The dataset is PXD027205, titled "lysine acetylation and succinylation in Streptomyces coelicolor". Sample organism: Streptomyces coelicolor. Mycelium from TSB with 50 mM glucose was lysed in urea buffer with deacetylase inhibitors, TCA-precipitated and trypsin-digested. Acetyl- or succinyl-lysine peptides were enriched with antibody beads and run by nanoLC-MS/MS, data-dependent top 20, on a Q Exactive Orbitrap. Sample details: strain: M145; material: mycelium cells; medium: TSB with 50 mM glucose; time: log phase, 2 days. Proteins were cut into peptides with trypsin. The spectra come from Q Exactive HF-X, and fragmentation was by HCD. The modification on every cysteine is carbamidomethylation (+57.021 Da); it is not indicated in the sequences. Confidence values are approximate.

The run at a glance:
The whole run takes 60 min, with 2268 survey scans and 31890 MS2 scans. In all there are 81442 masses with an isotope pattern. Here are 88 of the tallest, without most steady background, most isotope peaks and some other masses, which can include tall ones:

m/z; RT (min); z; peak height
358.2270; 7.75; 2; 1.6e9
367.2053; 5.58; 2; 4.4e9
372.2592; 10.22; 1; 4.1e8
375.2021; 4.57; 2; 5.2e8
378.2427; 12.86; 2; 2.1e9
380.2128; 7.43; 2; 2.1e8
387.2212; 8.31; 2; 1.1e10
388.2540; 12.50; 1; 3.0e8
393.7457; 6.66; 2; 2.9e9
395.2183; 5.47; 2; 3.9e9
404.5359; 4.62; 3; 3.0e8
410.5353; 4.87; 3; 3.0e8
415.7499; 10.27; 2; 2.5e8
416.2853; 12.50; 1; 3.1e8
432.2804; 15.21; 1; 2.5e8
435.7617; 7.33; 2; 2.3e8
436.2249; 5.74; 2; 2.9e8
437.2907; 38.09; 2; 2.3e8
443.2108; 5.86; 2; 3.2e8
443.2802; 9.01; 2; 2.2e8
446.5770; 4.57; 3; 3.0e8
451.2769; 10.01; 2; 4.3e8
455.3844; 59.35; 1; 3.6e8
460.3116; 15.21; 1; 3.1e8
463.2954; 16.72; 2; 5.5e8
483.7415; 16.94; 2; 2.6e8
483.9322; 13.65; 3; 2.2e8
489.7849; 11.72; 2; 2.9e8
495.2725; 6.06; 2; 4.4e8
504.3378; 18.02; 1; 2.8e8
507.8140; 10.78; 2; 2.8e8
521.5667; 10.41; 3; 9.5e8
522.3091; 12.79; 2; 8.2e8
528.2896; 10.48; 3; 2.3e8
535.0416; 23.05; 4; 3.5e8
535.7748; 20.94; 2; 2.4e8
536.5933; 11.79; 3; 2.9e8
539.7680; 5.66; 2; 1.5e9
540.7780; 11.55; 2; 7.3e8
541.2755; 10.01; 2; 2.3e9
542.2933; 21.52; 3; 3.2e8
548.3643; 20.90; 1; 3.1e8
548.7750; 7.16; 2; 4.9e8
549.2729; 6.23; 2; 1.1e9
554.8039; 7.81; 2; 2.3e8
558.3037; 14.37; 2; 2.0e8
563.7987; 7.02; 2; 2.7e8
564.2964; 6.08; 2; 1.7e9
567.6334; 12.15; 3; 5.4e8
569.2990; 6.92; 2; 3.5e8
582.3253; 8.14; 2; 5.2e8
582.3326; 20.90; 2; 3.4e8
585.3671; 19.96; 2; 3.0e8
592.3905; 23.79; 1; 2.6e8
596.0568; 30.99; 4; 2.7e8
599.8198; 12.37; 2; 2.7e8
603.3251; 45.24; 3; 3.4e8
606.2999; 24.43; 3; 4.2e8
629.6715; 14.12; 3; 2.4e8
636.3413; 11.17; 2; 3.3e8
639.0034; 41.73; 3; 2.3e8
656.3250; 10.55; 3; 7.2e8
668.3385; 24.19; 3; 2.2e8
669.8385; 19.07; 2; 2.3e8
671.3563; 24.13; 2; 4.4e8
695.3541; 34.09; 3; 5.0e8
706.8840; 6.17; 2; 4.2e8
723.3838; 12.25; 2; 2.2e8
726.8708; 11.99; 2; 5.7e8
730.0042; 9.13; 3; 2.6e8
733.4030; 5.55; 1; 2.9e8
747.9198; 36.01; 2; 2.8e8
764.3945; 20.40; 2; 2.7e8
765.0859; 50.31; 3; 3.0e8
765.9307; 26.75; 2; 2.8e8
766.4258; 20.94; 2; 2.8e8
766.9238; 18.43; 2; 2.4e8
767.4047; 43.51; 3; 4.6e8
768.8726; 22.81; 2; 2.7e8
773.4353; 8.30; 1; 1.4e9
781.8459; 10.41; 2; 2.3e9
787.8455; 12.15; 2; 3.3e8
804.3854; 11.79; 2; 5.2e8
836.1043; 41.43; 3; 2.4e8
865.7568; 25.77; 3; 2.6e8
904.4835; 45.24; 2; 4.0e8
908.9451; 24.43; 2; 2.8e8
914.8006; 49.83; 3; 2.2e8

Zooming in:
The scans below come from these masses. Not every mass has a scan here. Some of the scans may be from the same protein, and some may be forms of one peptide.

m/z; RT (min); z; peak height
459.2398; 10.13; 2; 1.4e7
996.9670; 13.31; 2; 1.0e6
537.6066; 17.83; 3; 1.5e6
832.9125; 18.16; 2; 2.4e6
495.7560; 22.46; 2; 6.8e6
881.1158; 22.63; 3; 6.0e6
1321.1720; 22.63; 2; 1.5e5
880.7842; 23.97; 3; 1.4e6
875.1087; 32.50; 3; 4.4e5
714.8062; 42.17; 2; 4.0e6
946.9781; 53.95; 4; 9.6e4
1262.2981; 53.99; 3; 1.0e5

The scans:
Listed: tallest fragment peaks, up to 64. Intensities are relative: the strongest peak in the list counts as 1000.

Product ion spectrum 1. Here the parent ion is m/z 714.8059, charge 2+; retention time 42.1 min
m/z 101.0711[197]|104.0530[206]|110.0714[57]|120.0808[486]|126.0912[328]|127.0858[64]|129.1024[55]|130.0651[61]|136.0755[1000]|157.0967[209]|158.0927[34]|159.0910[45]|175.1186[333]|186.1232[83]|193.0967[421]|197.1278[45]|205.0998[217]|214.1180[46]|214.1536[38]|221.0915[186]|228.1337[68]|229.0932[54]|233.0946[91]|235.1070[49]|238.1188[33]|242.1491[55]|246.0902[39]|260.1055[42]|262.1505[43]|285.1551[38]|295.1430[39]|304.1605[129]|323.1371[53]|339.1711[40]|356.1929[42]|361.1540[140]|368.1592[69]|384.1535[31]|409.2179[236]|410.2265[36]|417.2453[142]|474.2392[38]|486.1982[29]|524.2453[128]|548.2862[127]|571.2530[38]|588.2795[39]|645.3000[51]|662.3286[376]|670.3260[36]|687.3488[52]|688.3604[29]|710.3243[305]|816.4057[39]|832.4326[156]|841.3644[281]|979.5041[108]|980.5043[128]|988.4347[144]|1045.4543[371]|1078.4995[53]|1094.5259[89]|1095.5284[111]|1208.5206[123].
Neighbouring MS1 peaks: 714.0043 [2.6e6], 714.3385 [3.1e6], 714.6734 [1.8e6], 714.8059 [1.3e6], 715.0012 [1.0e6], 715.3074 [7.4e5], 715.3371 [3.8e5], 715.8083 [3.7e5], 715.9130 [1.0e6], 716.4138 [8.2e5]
Shortlist:
#1 GYYGFMWDFSR, 99%
Peak annotations:
  104.0530 imm M
  120.0808 imm F
  136.0755 imm Y
  158.0927 y1-NH3
  159.0910 imm W
  175.1186 y1
  193.0967 a2
  221.0915 b2
  235.1070 internal FS
  262.1505 y2
  368.1592 internal YGF
  384.1535 b3
  409.2179 y3
  524.2453 y4
  710.3243 y5
  841.3644 y6
  988.4347 y7
  1045.4543 y8
  1208.5206 y9

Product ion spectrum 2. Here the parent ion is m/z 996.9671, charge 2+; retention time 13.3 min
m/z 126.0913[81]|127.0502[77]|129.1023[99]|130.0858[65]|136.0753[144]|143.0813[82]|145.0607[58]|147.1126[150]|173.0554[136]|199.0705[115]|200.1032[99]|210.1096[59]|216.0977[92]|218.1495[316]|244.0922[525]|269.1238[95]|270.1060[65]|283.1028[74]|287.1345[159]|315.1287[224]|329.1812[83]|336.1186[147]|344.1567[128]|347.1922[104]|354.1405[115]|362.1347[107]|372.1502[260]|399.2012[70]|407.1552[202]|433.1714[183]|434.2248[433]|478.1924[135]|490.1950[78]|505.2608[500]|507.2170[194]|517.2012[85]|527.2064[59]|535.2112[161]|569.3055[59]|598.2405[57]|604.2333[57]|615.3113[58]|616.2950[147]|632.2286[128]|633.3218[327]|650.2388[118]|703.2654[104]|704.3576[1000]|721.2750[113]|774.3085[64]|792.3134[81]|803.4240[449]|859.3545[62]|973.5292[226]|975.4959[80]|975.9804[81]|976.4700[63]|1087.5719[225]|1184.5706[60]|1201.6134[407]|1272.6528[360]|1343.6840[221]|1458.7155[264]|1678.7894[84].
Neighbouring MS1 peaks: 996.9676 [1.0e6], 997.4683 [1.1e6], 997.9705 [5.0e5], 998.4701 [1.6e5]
Shortlist:
#1 N[Deamidated]GAAGYDAANNK[Acetyl]VAQASEAK, 90%
Peak annotations:
  126.0913 imm K(ac)-NH3
  129.1023 y1-H2O
  130.0858 y1-NH3
  136.0753 imm Y
  143.0813 internal AA
  145.0607 a2
  147.1126 y1
  173.0554 b2
  200.1032 internal AQ
  216.0977 a3
  218.1495 y2
  244.0922 b3
  287.1345 a4
  315.1287 b4
  329.1812 y3-H2O
  336.1186 internal GYD
  344.1567 a5
  347.1922 y3
  354.1405 b5-H2O
  372.1502 b5
  407.1552 internal AGYD
  434.2248 y4
  505.2608 y5
  507.2170 a6
  517.2012 b6-H2O
  535.2112 b6
  615.3113 y6-H2O
  616.2950 y6-NH3
  632.2286 b7-H2O
  633.3218 y6
  650.2388 b7
  703.2654 b8-H2O
  704.3576 y7
  721.2750 b8
  774.3085 b9-H2O
  792.3134 b9
  803.4240 y8
  973.5292 y9
  1087.5719 y10
  1201.6134 y11
  1272.6528 y12
  1343.6840 y13
  1458.7155 y14
  1678.7894 y16

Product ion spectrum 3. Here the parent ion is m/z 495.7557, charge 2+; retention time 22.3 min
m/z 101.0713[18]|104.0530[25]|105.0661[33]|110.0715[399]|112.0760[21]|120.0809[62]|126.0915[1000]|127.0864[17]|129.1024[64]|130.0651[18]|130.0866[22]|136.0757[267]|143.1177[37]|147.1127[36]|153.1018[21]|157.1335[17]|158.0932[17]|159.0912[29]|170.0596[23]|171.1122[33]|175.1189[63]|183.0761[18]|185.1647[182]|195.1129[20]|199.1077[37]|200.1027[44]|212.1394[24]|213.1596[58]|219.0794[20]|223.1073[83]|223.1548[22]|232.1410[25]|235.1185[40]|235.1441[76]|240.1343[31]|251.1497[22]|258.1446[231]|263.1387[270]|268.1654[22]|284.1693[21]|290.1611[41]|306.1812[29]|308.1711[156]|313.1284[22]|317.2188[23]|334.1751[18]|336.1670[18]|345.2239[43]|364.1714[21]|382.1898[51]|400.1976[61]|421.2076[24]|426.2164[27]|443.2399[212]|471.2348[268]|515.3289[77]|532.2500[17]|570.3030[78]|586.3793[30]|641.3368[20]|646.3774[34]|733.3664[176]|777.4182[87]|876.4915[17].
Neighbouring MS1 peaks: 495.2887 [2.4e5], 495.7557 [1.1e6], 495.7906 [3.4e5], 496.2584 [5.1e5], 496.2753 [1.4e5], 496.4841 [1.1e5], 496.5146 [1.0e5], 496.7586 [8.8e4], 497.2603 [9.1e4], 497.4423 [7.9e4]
Shortlist:
#1 SK[Acetyl]YGLHPF, 95%
Peak annotations:
  110.0715 imm H
  120.0809 imm F
  126.0915 imm K(ac)-NH3
  136.0757 imm Y
  143.1177 imm K(ac)
  240.1343 b2-H2O
  258.1446 b2
  263.1387 y2
  308.1711 internal GLH
  334.1751 internal YGL
  382.1898 y3-H2O
  400.1976 y3
  421.2076 b3
  471.2348 internal YGLH
  570.3030 y5
  733.3664 y6

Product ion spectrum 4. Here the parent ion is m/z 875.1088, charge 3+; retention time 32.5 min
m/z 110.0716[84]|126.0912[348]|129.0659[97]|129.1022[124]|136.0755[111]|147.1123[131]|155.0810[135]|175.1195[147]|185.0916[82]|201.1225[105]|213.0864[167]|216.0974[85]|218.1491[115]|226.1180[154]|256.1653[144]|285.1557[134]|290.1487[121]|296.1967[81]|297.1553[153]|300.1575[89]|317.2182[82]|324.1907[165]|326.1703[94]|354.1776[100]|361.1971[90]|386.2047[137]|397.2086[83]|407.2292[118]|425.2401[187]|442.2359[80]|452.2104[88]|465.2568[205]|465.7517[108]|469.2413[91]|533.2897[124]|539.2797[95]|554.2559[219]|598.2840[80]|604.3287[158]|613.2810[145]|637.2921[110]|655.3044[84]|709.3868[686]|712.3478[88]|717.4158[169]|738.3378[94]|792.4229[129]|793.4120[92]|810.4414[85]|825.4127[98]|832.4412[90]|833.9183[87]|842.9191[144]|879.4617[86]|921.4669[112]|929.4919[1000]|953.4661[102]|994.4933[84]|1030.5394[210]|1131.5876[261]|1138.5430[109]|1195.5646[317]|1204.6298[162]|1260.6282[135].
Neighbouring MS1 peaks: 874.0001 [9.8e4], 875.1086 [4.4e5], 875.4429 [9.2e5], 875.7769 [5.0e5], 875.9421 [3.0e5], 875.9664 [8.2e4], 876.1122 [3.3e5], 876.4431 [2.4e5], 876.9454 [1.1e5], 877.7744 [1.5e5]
Shortlist:
#1 [Gln->pyro-Glu]-QLVTNK[Acetyl]TEPGAAGAETTPDLATDVAK, 99%
Peak annotations:
  126.0912 imm K(ac)-NH3
  129.0659 internal GA
  129.1022 y1-H2O
  147.1123 y1
  155.0810 internal PG
  185.0916 internal PD-CO
  201.1225 y2-NH3
  213.0864 internal PD
  216.0974 internal TN
  218.1491 y2
  226.1180 internal PGA
  285.1557 internal NK[Acetyl]
  296.1967 a3
  297.1553 internal PGAA
  300.1575 internal TTP
  317.2182 y3
  324.1907 b3
  326.1703 internal PDL
  354.1776 internal PGAAG
  386.2047 internal TNK[Acetyl]
  397.2086 b7-NH3++
  407.2292 b4-H2O
  425.2401 b4
  533.2897 y5
  539.2797 b5
  604.3287 y6
  613.2810 internal PDLATD
  709.3868 b6
  717.4158 y7
  792.4229 b7-H2O
  793.4120 b7-NH3
  810.4414 b7
  832.4412 y8
  833.9183 y18-H2O++
  842.9191 y18++
  921.4669 b8-H2O
  929.4919 y9
  1030.5394 y10
  1131.5876 y11
  1260.6282 y12

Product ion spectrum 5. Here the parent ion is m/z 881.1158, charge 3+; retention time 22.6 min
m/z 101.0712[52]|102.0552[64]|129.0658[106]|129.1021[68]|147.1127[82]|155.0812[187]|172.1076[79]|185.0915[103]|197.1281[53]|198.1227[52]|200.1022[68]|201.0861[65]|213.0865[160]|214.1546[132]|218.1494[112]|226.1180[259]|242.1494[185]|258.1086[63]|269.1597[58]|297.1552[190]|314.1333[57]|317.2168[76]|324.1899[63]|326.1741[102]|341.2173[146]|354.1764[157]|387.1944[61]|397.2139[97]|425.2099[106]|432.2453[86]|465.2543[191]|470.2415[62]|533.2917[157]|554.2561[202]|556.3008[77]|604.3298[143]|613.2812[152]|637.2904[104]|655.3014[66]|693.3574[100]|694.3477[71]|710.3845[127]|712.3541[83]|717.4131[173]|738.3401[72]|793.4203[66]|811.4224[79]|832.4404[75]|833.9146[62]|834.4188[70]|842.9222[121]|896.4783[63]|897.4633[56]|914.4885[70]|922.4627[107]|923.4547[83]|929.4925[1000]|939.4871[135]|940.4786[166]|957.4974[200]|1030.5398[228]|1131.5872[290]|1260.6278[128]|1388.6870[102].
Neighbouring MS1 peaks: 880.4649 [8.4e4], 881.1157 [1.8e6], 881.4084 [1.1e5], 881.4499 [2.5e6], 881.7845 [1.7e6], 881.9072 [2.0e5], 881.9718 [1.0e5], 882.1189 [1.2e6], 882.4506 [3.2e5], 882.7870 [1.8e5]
Compared with scan 4, the neutral mass is about 18.02 Da heavier. Shared peaks include scan 4's y6, y7, y8, y9, y10, y11, y12 and y18++.
Shortlist:
#1 QLVTNK[Carbamyl]TEPGAAGAETTPDLATDVAK, 90%
Peak annotations:
  101.0712 a1
  102.0552 imm E
  129.0658 internal GA
  129.1021 y1-H2O
  147.1127 y1
  155.0812 internal PG
  185.0915 internal PD-CO
  200.1022 internal GAA
  201.0861 internal AE
  213.0865 internal PD
  214.1546 a2
  218.1494 y2
  226.1180 internal PGA
  242.1494 b2
  258.1086 internal GAE
  297.1552 internal PGAA
  314.1333 internal TPD
  317.2168 y3
  324.1899 b3-NH3
  341.2173 b3
  354.1764 internal PGAAG
  432.2453 y4
  465.2543 y9++
  533.2917 y5
  604.3298 y6
  613.2812 internal PDLATD
  710.3845 b6-NH3
  717.4131 y7
  811.4224 b7-NH3
  832.4404 y8
  833.9146 y18-H2O++
  834.4188 y18-H2O++ isotope
  842.9222 y18++
  929.4925 y9
  939.4871 b8-H2O
  940.4786 b8-NH3
  957.4974 b8
  1030.5398 y10
  1131.5872 y11
  1260.6278 y12
  1388.6870 y14

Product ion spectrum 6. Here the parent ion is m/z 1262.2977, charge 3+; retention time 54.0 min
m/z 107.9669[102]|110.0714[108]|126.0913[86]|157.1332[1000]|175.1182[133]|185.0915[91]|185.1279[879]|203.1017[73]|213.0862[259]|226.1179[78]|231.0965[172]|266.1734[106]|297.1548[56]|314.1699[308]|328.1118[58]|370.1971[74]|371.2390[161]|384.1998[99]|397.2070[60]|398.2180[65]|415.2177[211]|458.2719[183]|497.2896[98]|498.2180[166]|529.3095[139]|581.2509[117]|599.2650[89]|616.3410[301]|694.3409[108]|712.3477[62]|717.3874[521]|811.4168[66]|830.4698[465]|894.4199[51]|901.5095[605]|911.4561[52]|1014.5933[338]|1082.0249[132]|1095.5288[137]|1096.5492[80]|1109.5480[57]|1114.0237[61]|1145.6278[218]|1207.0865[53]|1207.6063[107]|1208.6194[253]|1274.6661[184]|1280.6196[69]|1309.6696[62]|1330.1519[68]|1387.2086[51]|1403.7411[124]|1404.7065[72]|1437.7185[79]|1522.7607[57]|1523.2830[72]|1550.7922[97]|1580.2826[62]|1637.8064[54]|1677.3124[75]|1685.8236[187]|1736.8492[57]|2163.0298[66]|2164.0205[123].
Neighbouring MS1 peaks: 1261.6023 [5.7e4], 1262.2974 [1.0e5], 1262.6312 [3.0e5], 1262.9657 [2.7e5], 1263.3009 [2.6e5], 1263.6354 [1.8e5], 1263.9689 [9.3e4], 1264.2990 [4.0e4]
Shortlist:
#1 AIETPDDK[Acetyl]TIVFHLPQANSDFEEMLALTSASPVR, 99%
Peak annotations:
  110.0714 imm H
  126.0913 imm K(ac)-NH3
  157.1332 a2
  175.1182 y1
  185.0915 internal SP
  185.1279 b2
  203.1017 internal ET-CO
  213.0862 internal PD
  226.1179 internal PQ
  231.0965 internal ET
  297.1548 internal PQA
  314.1699 b3
  328.1118 internal PDD
  371.2390 y3
  384.1998 internal VFH
  397.2070 b4-H2O
  398.2180 internal FHL
  415.2177 b4
  458.2719 y4
  497.2896 internal IVFH
  498.2180 internal PDDK[Acetyl]
  529.3095 y5
  599.2650 internal PDDK[Acetyl]T
  616.3410 y6
  712.3477 internal PDDK[Acetyl]TI
  717.3874 y7
  830.4698 y8
  894.4199 b8-H2O
  901.5095 y9
  1014.5933 y10
  1082.0249 y20++
  1109.5480 b10-NH3
  1145.6278 y11
  1207.0865 y22++
  1207.6063 b11-H2O
  1208.6194 b11-NH3
  1274.6661 y12
  1280.6196 y23++
  1330.1519 y24++
  1550.7922 y14
  1677.3124 y30-NH3++
  1685.8236 y30++
  2163.0298 y20
  2164.0205 y20 isotope

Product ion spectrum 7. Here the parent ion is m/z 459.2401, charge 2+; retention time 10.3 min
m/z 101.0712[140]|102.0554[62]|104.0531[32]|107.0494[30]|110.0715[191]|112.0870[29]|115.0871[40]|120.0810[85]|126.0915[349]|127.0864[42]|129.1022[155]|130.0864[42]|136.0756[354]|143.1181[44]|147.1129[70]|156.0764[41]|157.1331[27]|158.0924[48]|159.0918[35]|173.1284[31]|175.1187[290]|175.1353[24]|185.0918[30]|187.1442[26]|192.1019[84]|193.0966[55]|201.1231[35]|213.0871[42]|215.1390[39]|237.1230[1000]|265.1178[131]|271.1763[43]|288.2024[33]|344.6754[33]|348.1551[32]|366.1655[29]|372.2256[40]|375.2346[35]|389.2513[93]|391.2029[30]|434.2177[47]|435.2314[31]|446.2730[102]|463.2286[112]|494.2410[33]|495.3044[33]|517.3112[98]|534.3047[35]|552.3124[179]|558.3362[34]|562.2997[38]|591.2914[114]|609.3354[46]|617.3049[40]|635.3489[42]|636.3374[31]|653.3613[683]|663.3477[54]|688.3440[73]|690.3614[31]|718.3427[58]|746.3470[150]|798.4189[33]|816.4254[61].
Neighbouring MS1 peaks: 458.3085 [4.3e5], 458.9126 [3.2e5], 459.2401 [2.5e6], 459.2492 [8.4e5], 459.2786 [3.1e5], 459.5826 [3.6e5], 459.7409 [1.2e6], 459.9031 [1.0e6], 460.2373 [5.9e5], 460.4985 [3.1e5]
Shortlist:
#1 TYTYTLR, 99%
Peak annotations:
  112.0870 imm R-NH3
  136.0756 imm Y
  158.0924 y1-NH3
  175.1187 y1
  187.1442 internal TL-CO
  215.1390 internal TL
  237.1230 a2
  265.1178 b2
  271.1763 y2-NH3
  288.2024 y2
  348.1551 b3-H2O
  366.1655 b3
  372.2256 y3-NH3
  389.2513 y3
  534.3047 y4-H2O
  552.3124 y4
  635.3489 y5-H2O
  636.3374 y5-NH3
  653.3613 y5
  798.4189 y6-H2O
  816.4254 y6

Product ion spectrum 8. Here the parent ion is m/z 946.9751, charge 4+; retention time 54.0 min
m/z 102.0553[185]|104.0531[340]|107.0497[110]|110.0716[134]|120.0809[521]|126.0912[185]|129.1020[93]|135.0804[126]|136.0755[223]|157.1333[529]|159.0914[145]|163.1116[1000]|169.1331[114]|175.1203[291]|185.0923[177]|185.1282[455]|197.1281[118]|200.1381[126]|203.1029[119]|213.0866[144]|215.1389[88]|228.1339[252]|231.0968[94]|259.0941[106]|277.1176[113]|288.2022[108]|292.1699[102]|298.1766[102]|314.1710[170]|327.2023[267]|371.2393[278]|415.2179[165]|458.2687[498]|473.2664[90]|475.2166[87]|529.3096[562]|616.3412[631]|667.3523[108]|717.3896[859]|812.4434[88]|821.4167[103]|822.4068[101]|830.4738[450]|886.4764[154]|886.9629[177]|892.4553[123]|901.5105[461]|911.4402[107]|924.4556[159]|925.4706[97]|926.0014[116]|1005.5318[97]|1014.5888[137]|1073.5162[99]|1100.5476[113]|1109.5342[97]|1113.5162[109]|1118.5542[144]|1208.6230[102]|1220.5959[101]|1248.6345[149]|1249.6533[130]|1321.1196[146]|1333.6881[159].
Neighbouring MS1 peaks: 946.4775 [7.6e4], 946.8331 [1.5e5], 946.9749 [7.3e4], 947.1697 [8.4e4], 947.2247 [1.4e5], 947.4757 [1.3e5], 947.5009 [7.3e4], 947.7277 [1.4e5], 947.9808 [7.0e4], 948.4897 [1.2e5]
Same neutral mass as scan 6, at another charge and at about the same time. Shared peaks include that scan's y3, y4, y5, y6, y7, y8, y9 and y10.
Shortlist:
#1 AIETPDDK[Acetyl]TIVFHLPQANSDFEEMLALTSASPVR, 90%
Peak annotations:
  102.0553 imm E
  104.0531 imm M
  110.0716 imm H
  120.0809 imm F
  126.0912 imm K(ac)-NH3
  157.1333 a2
  169.1331 internal PV-CO
  175.1203 y1
  185.0923 internal SP
  185.1282 b2
  197.1281 internal PV
  203.1029 internal ET-CO
  213.0866 internal PD
  215.1389 internal TI
  231.0968 internal ET
  259.0941 internal EE
  277.1176 internal FE
  314.1710 b3
  371.2393 y3
  415.2179 b4
  458.2687 y4
  529.3096 y5
  616.3412 y6
  717.3896 y7
  830.4738 y8
  901.5105 y9
  1014.5888 y10
  1073.5162 y20-NH3++
  1109.5342 b10-NH3

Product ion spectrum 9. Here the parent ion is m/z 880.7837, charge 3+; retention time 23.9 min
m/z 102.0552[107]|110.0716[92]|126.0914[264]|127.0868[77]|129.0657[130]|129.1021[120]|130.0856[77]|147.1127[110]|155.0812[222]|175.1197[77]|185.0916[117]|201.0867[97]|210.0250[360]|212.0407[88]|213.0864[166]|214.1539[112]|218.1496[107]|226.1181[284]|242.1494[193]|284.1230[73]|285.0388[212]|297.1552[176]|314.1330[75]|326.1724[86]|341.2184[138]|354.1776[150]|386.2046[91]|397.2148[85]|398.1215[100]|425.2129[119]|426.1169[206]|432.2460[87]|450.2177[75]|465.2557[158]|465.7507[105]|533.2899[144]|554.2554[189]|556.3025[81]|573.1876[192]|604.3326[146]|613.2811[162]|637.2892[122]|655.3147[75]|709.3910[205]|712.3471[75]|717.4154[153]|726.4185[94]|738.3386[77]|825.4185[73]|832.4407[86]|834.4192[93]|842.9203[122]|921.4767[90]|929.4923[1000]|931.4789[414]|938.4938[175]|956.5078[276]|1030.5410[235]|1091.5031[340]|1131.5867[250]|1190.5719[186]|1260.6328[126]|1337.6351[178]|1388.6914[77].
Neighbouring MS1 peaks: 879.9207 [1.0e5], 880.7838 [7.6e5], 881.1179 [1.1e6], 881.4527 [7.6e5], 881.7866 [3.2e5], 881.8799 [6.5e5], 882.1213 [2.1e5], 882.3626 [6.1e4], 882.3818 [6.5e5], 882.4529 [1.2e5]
Compared with scan 4, this peptide measures about 17.02 Da heavier. Shared peaks include that scan's y6, y7, y8, y9, y10, y11, y12 and y18++. Moved by the same mass: scan 4's b3 to 341.2184, b5 to 556.3025, b6 to 726.4185.
Shortlist:
#1 QLVTNK[Acetyl]TEPGAAGAETTPDLATDVAK, 99%
Peak annotations:
  102.0552 imm E
  126.0914 imm K(ac)-NH3
  127.0868 internal PG-CO
  129.0657 internal GA
  129.1021 y1-H2O
  130.0856 y1-NH3
  147.1127 y1
  155.0812 internal PG
  185.0916 internal PD-CO
  201.0867 internal AE
  213.0864 internal PD
  214.1539 a2
  218.1496 y2
  226.1181 internal PGA
  242.1494 b2
  284.1230 internal EPG
  297.1552 internal PGAA
  314.1330 internal TPD
  326.1724 internal PDL
  341.2184 b3
  354.1776 internal PGAAG
  386.2046 internal TNK[Acetyl]
  425.2129 internal PGAAGA
  432.2460 y4
  465.2557 y9++
  533.2899 y5
  556.3025 b5
  604.3326 y6
  613.2811 internal PDLATD
  709.3910 b6-NH3
  717.4154 y7
  726.4185 b6
  832.4407 y8
  834.4192 y18-NH3++
  842.9203 y18++
  929.4923 y9
  938.4938 b8-H2O
  956.5078 b8
  1030.5410 y10
  1131.5867 y11
  1260.6328 y12
  1388.6914 y14

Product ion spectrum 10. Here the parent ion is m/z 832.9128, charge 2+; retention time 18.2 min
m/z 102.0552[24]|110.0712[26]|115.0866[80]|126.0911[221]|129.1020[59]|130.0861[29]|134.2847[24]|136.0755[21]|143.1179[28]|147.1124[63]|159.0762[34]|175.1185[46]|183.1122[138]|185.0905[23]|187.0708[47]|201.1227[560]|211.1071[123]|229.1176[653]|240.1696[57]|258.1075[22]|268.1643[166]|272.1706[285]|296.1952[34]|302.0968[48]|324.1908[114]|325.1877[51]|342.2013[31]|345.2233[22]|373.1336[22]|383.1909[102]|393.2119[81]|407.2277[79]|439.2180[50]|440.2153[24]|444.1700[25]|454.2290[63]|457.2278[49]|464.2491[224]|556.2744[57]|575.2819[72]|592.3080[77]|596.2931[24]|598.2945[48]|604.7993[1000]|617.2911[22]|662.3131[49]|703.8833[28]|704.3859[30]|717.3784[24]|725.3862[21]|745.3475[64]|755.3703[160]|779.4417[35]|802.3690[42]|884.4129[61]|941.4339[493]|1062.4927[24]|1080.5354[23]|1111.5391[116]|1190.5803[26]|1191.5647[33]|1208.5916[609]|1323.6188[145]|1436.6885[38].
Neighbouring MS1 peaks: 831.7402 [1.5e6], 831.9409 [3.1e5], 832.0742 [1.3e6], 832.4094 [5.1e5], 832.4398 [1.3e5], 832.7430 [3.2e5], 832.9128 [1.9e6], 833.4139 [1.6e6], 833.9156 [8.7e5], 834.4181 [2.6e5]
Shortlist:
#1 EVLDPK[Acetyl]GEYQGPYK, 99%
Peak annotations:
  102.0552 a1
  126.0911 imm K(ac)-NH3
  129.1020 y1-H2O
  130.0861 y1-NH3
  136.0755 imm Y
  143.1179 imm K(ac)
  147.1124 y1
  159.0762 internal GE-CO
  187.0708 internal GE
  201.1227 a2
  211.1071 b2-H2O
  229.1176 b2
  240.1696 internal PK[Acetyl]-CO
  268.1643 internal PK[Acetyl]
  324.1908 b3-H2O
  325.1877 internal PK[Acetyl]G
  342.2013 b3
  383.1909 internal DPK[Acetyl]
  407.2277 y3
  439.2180 b4-H2O
  440.2153 internal DPK[Acetyl]G
  454.2290 internal PK[Acetyl]GE
  457.2278 b4
  464.2491 y4
  556.2744 y9++
  575.2819 y5-NH3
  592.3080 y5
  604.7993 y10++
  617.2911 internal PK[Acetyl]GEY
  662.3131 y11++
  745.3475 internal PK[Acetyl]GEYQ
  755.3703 y6
  884.4129 y7
  941.4339 y8
  1111.5391 y9
  1190.5803 y10-H2O
  1191.5647 y10-NH3
  1208.5916 y10
  1323.6188 y11

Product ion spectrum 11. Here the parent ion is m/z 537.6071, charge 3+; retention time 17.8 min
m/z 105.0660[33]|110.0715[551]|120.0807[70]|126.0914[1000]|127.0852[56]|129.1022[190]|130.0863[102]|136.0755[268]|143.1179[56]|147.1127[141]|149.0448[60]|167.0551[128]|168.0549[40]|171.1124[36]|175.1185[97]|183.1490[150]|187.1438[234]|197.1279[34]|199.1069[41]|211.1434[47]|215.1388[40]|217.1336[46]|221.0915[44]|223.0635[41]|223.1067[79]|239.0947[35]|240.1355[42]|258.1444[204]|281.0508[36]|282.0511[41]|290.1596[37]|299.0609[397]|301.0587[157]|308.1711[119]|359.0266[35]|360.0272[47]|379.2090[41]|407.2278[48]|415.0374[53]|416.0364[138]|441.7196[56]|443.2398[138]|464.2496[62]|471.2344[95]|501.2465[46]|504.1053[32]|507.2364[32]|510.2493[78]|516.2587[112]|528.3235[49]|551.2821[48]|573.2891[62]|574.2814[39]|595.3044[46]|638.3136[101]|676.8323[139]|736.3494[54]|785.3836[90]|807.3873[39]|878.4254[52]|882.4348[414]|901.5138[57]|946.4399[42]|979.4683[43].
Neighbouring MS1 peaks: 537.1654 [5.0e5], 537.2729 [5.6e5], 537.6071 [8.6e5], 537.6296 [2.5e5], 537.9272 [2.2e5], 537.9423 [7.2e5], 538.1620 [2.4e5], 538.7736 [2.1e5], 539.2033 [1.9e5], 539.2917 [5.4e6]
Shortlist:
#1 SK[Acetyl]YGLHPFSSGPYK isolated at M+1, 99%
Peak annotations:
  110.0715 imm H
  120.0807 imm F
  126.0914 imm K(ac)-NH3
  129.1022 y1-H2O
  130.0863 y1-NH3
  136.0755 imm Y
  143.1179 imm K(ac)
  147.1127 y1
  240.1355 b2-H2O
  258.1444 b2
  308.1711 internal GLH
  407.2278 y3
  441.7196 y8++
  464.2496 y4
  471.2344 internal YGLH
  501.2465 y9-H2O++
  510.2493 y9++
  551.2821 y5
  574.2814 b5-NH3
  595.3044 y11++
  638.3136 y6
  676.8323 y12++
  785.3836 y7
  882.4348 y8

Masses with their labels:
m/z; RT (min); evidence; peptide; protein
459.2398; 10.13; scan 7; TYTYTLR; Oligopeptide-binding lipoprotein (O86572)
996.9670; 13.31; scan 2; N[Deamidated]GAAGYDAANNK[Acetyl]VAQASEAK; Oligopeptide-binding lipoprotein (O86572)
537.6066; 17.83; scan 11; SK[Acetyl]YGLHPFSSGPYK isolated at M+1; Oligopeptide-binding lipoprotein (O86572)
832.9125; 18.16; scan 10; EVLDPK[Acetyl]GEYQGPYK; Oligopeptide-binding lipoprotein (O86572)
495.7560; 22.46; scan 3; SK[Acetyl]YGLHPF; Oligopeptide-binding lipoprotein (O86572)
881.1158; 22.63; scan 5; QLVTNK[Carbamyl]TEPGAAGAETTPDLATDVAK; Oligopeptide-binding lipoprotein (O86572)
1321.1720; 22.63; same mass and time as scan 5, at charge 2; QLVTNK[Carbamyl]TEPGAAGAETTPDLATDVAK; Oligopeptide-binding lipoprotein (O86572)
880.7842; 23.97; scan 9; QLVTNK[Acetyl]TEPGAAGAETTPDLATDVAK; Oligopeptide-binding lipoprotein (O86572)
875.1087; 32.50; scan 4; [Gln->pyro-Glu]-QLVTNK[Acetyl]TEPGAAGAETTPDLATDVAK; Oligopeptide-binding lipoprotein (O86572)
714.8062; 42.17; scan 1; GYYGFMWDFSR; Oligopeptide-binding lipoprotein (O86572)
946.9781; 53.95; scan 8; AIETPDDK[Acetyl]TIVFHLPQANSDFEEMLALTSASPVR; Oligopeptide-binding lipoprotein (O86572)
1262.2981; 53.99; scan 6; AIETPDDK[Acetyl]TIVFHLPQANSDFEEMLALTSASPVR; Oligopeptide-binding lipoprotein (O86572)

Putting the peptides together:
- Scans 1, 2, 3, 4, 5, 6, 7, 8, 9, 10 and 11: 8 peptides of Oligopeptide-binding lipoprotein (SCO5477, O86572). These scans cover residues 43-62, 83-93, 98-123, 130-136, 174-187, 198-231 and 238-251 of its 600 residues.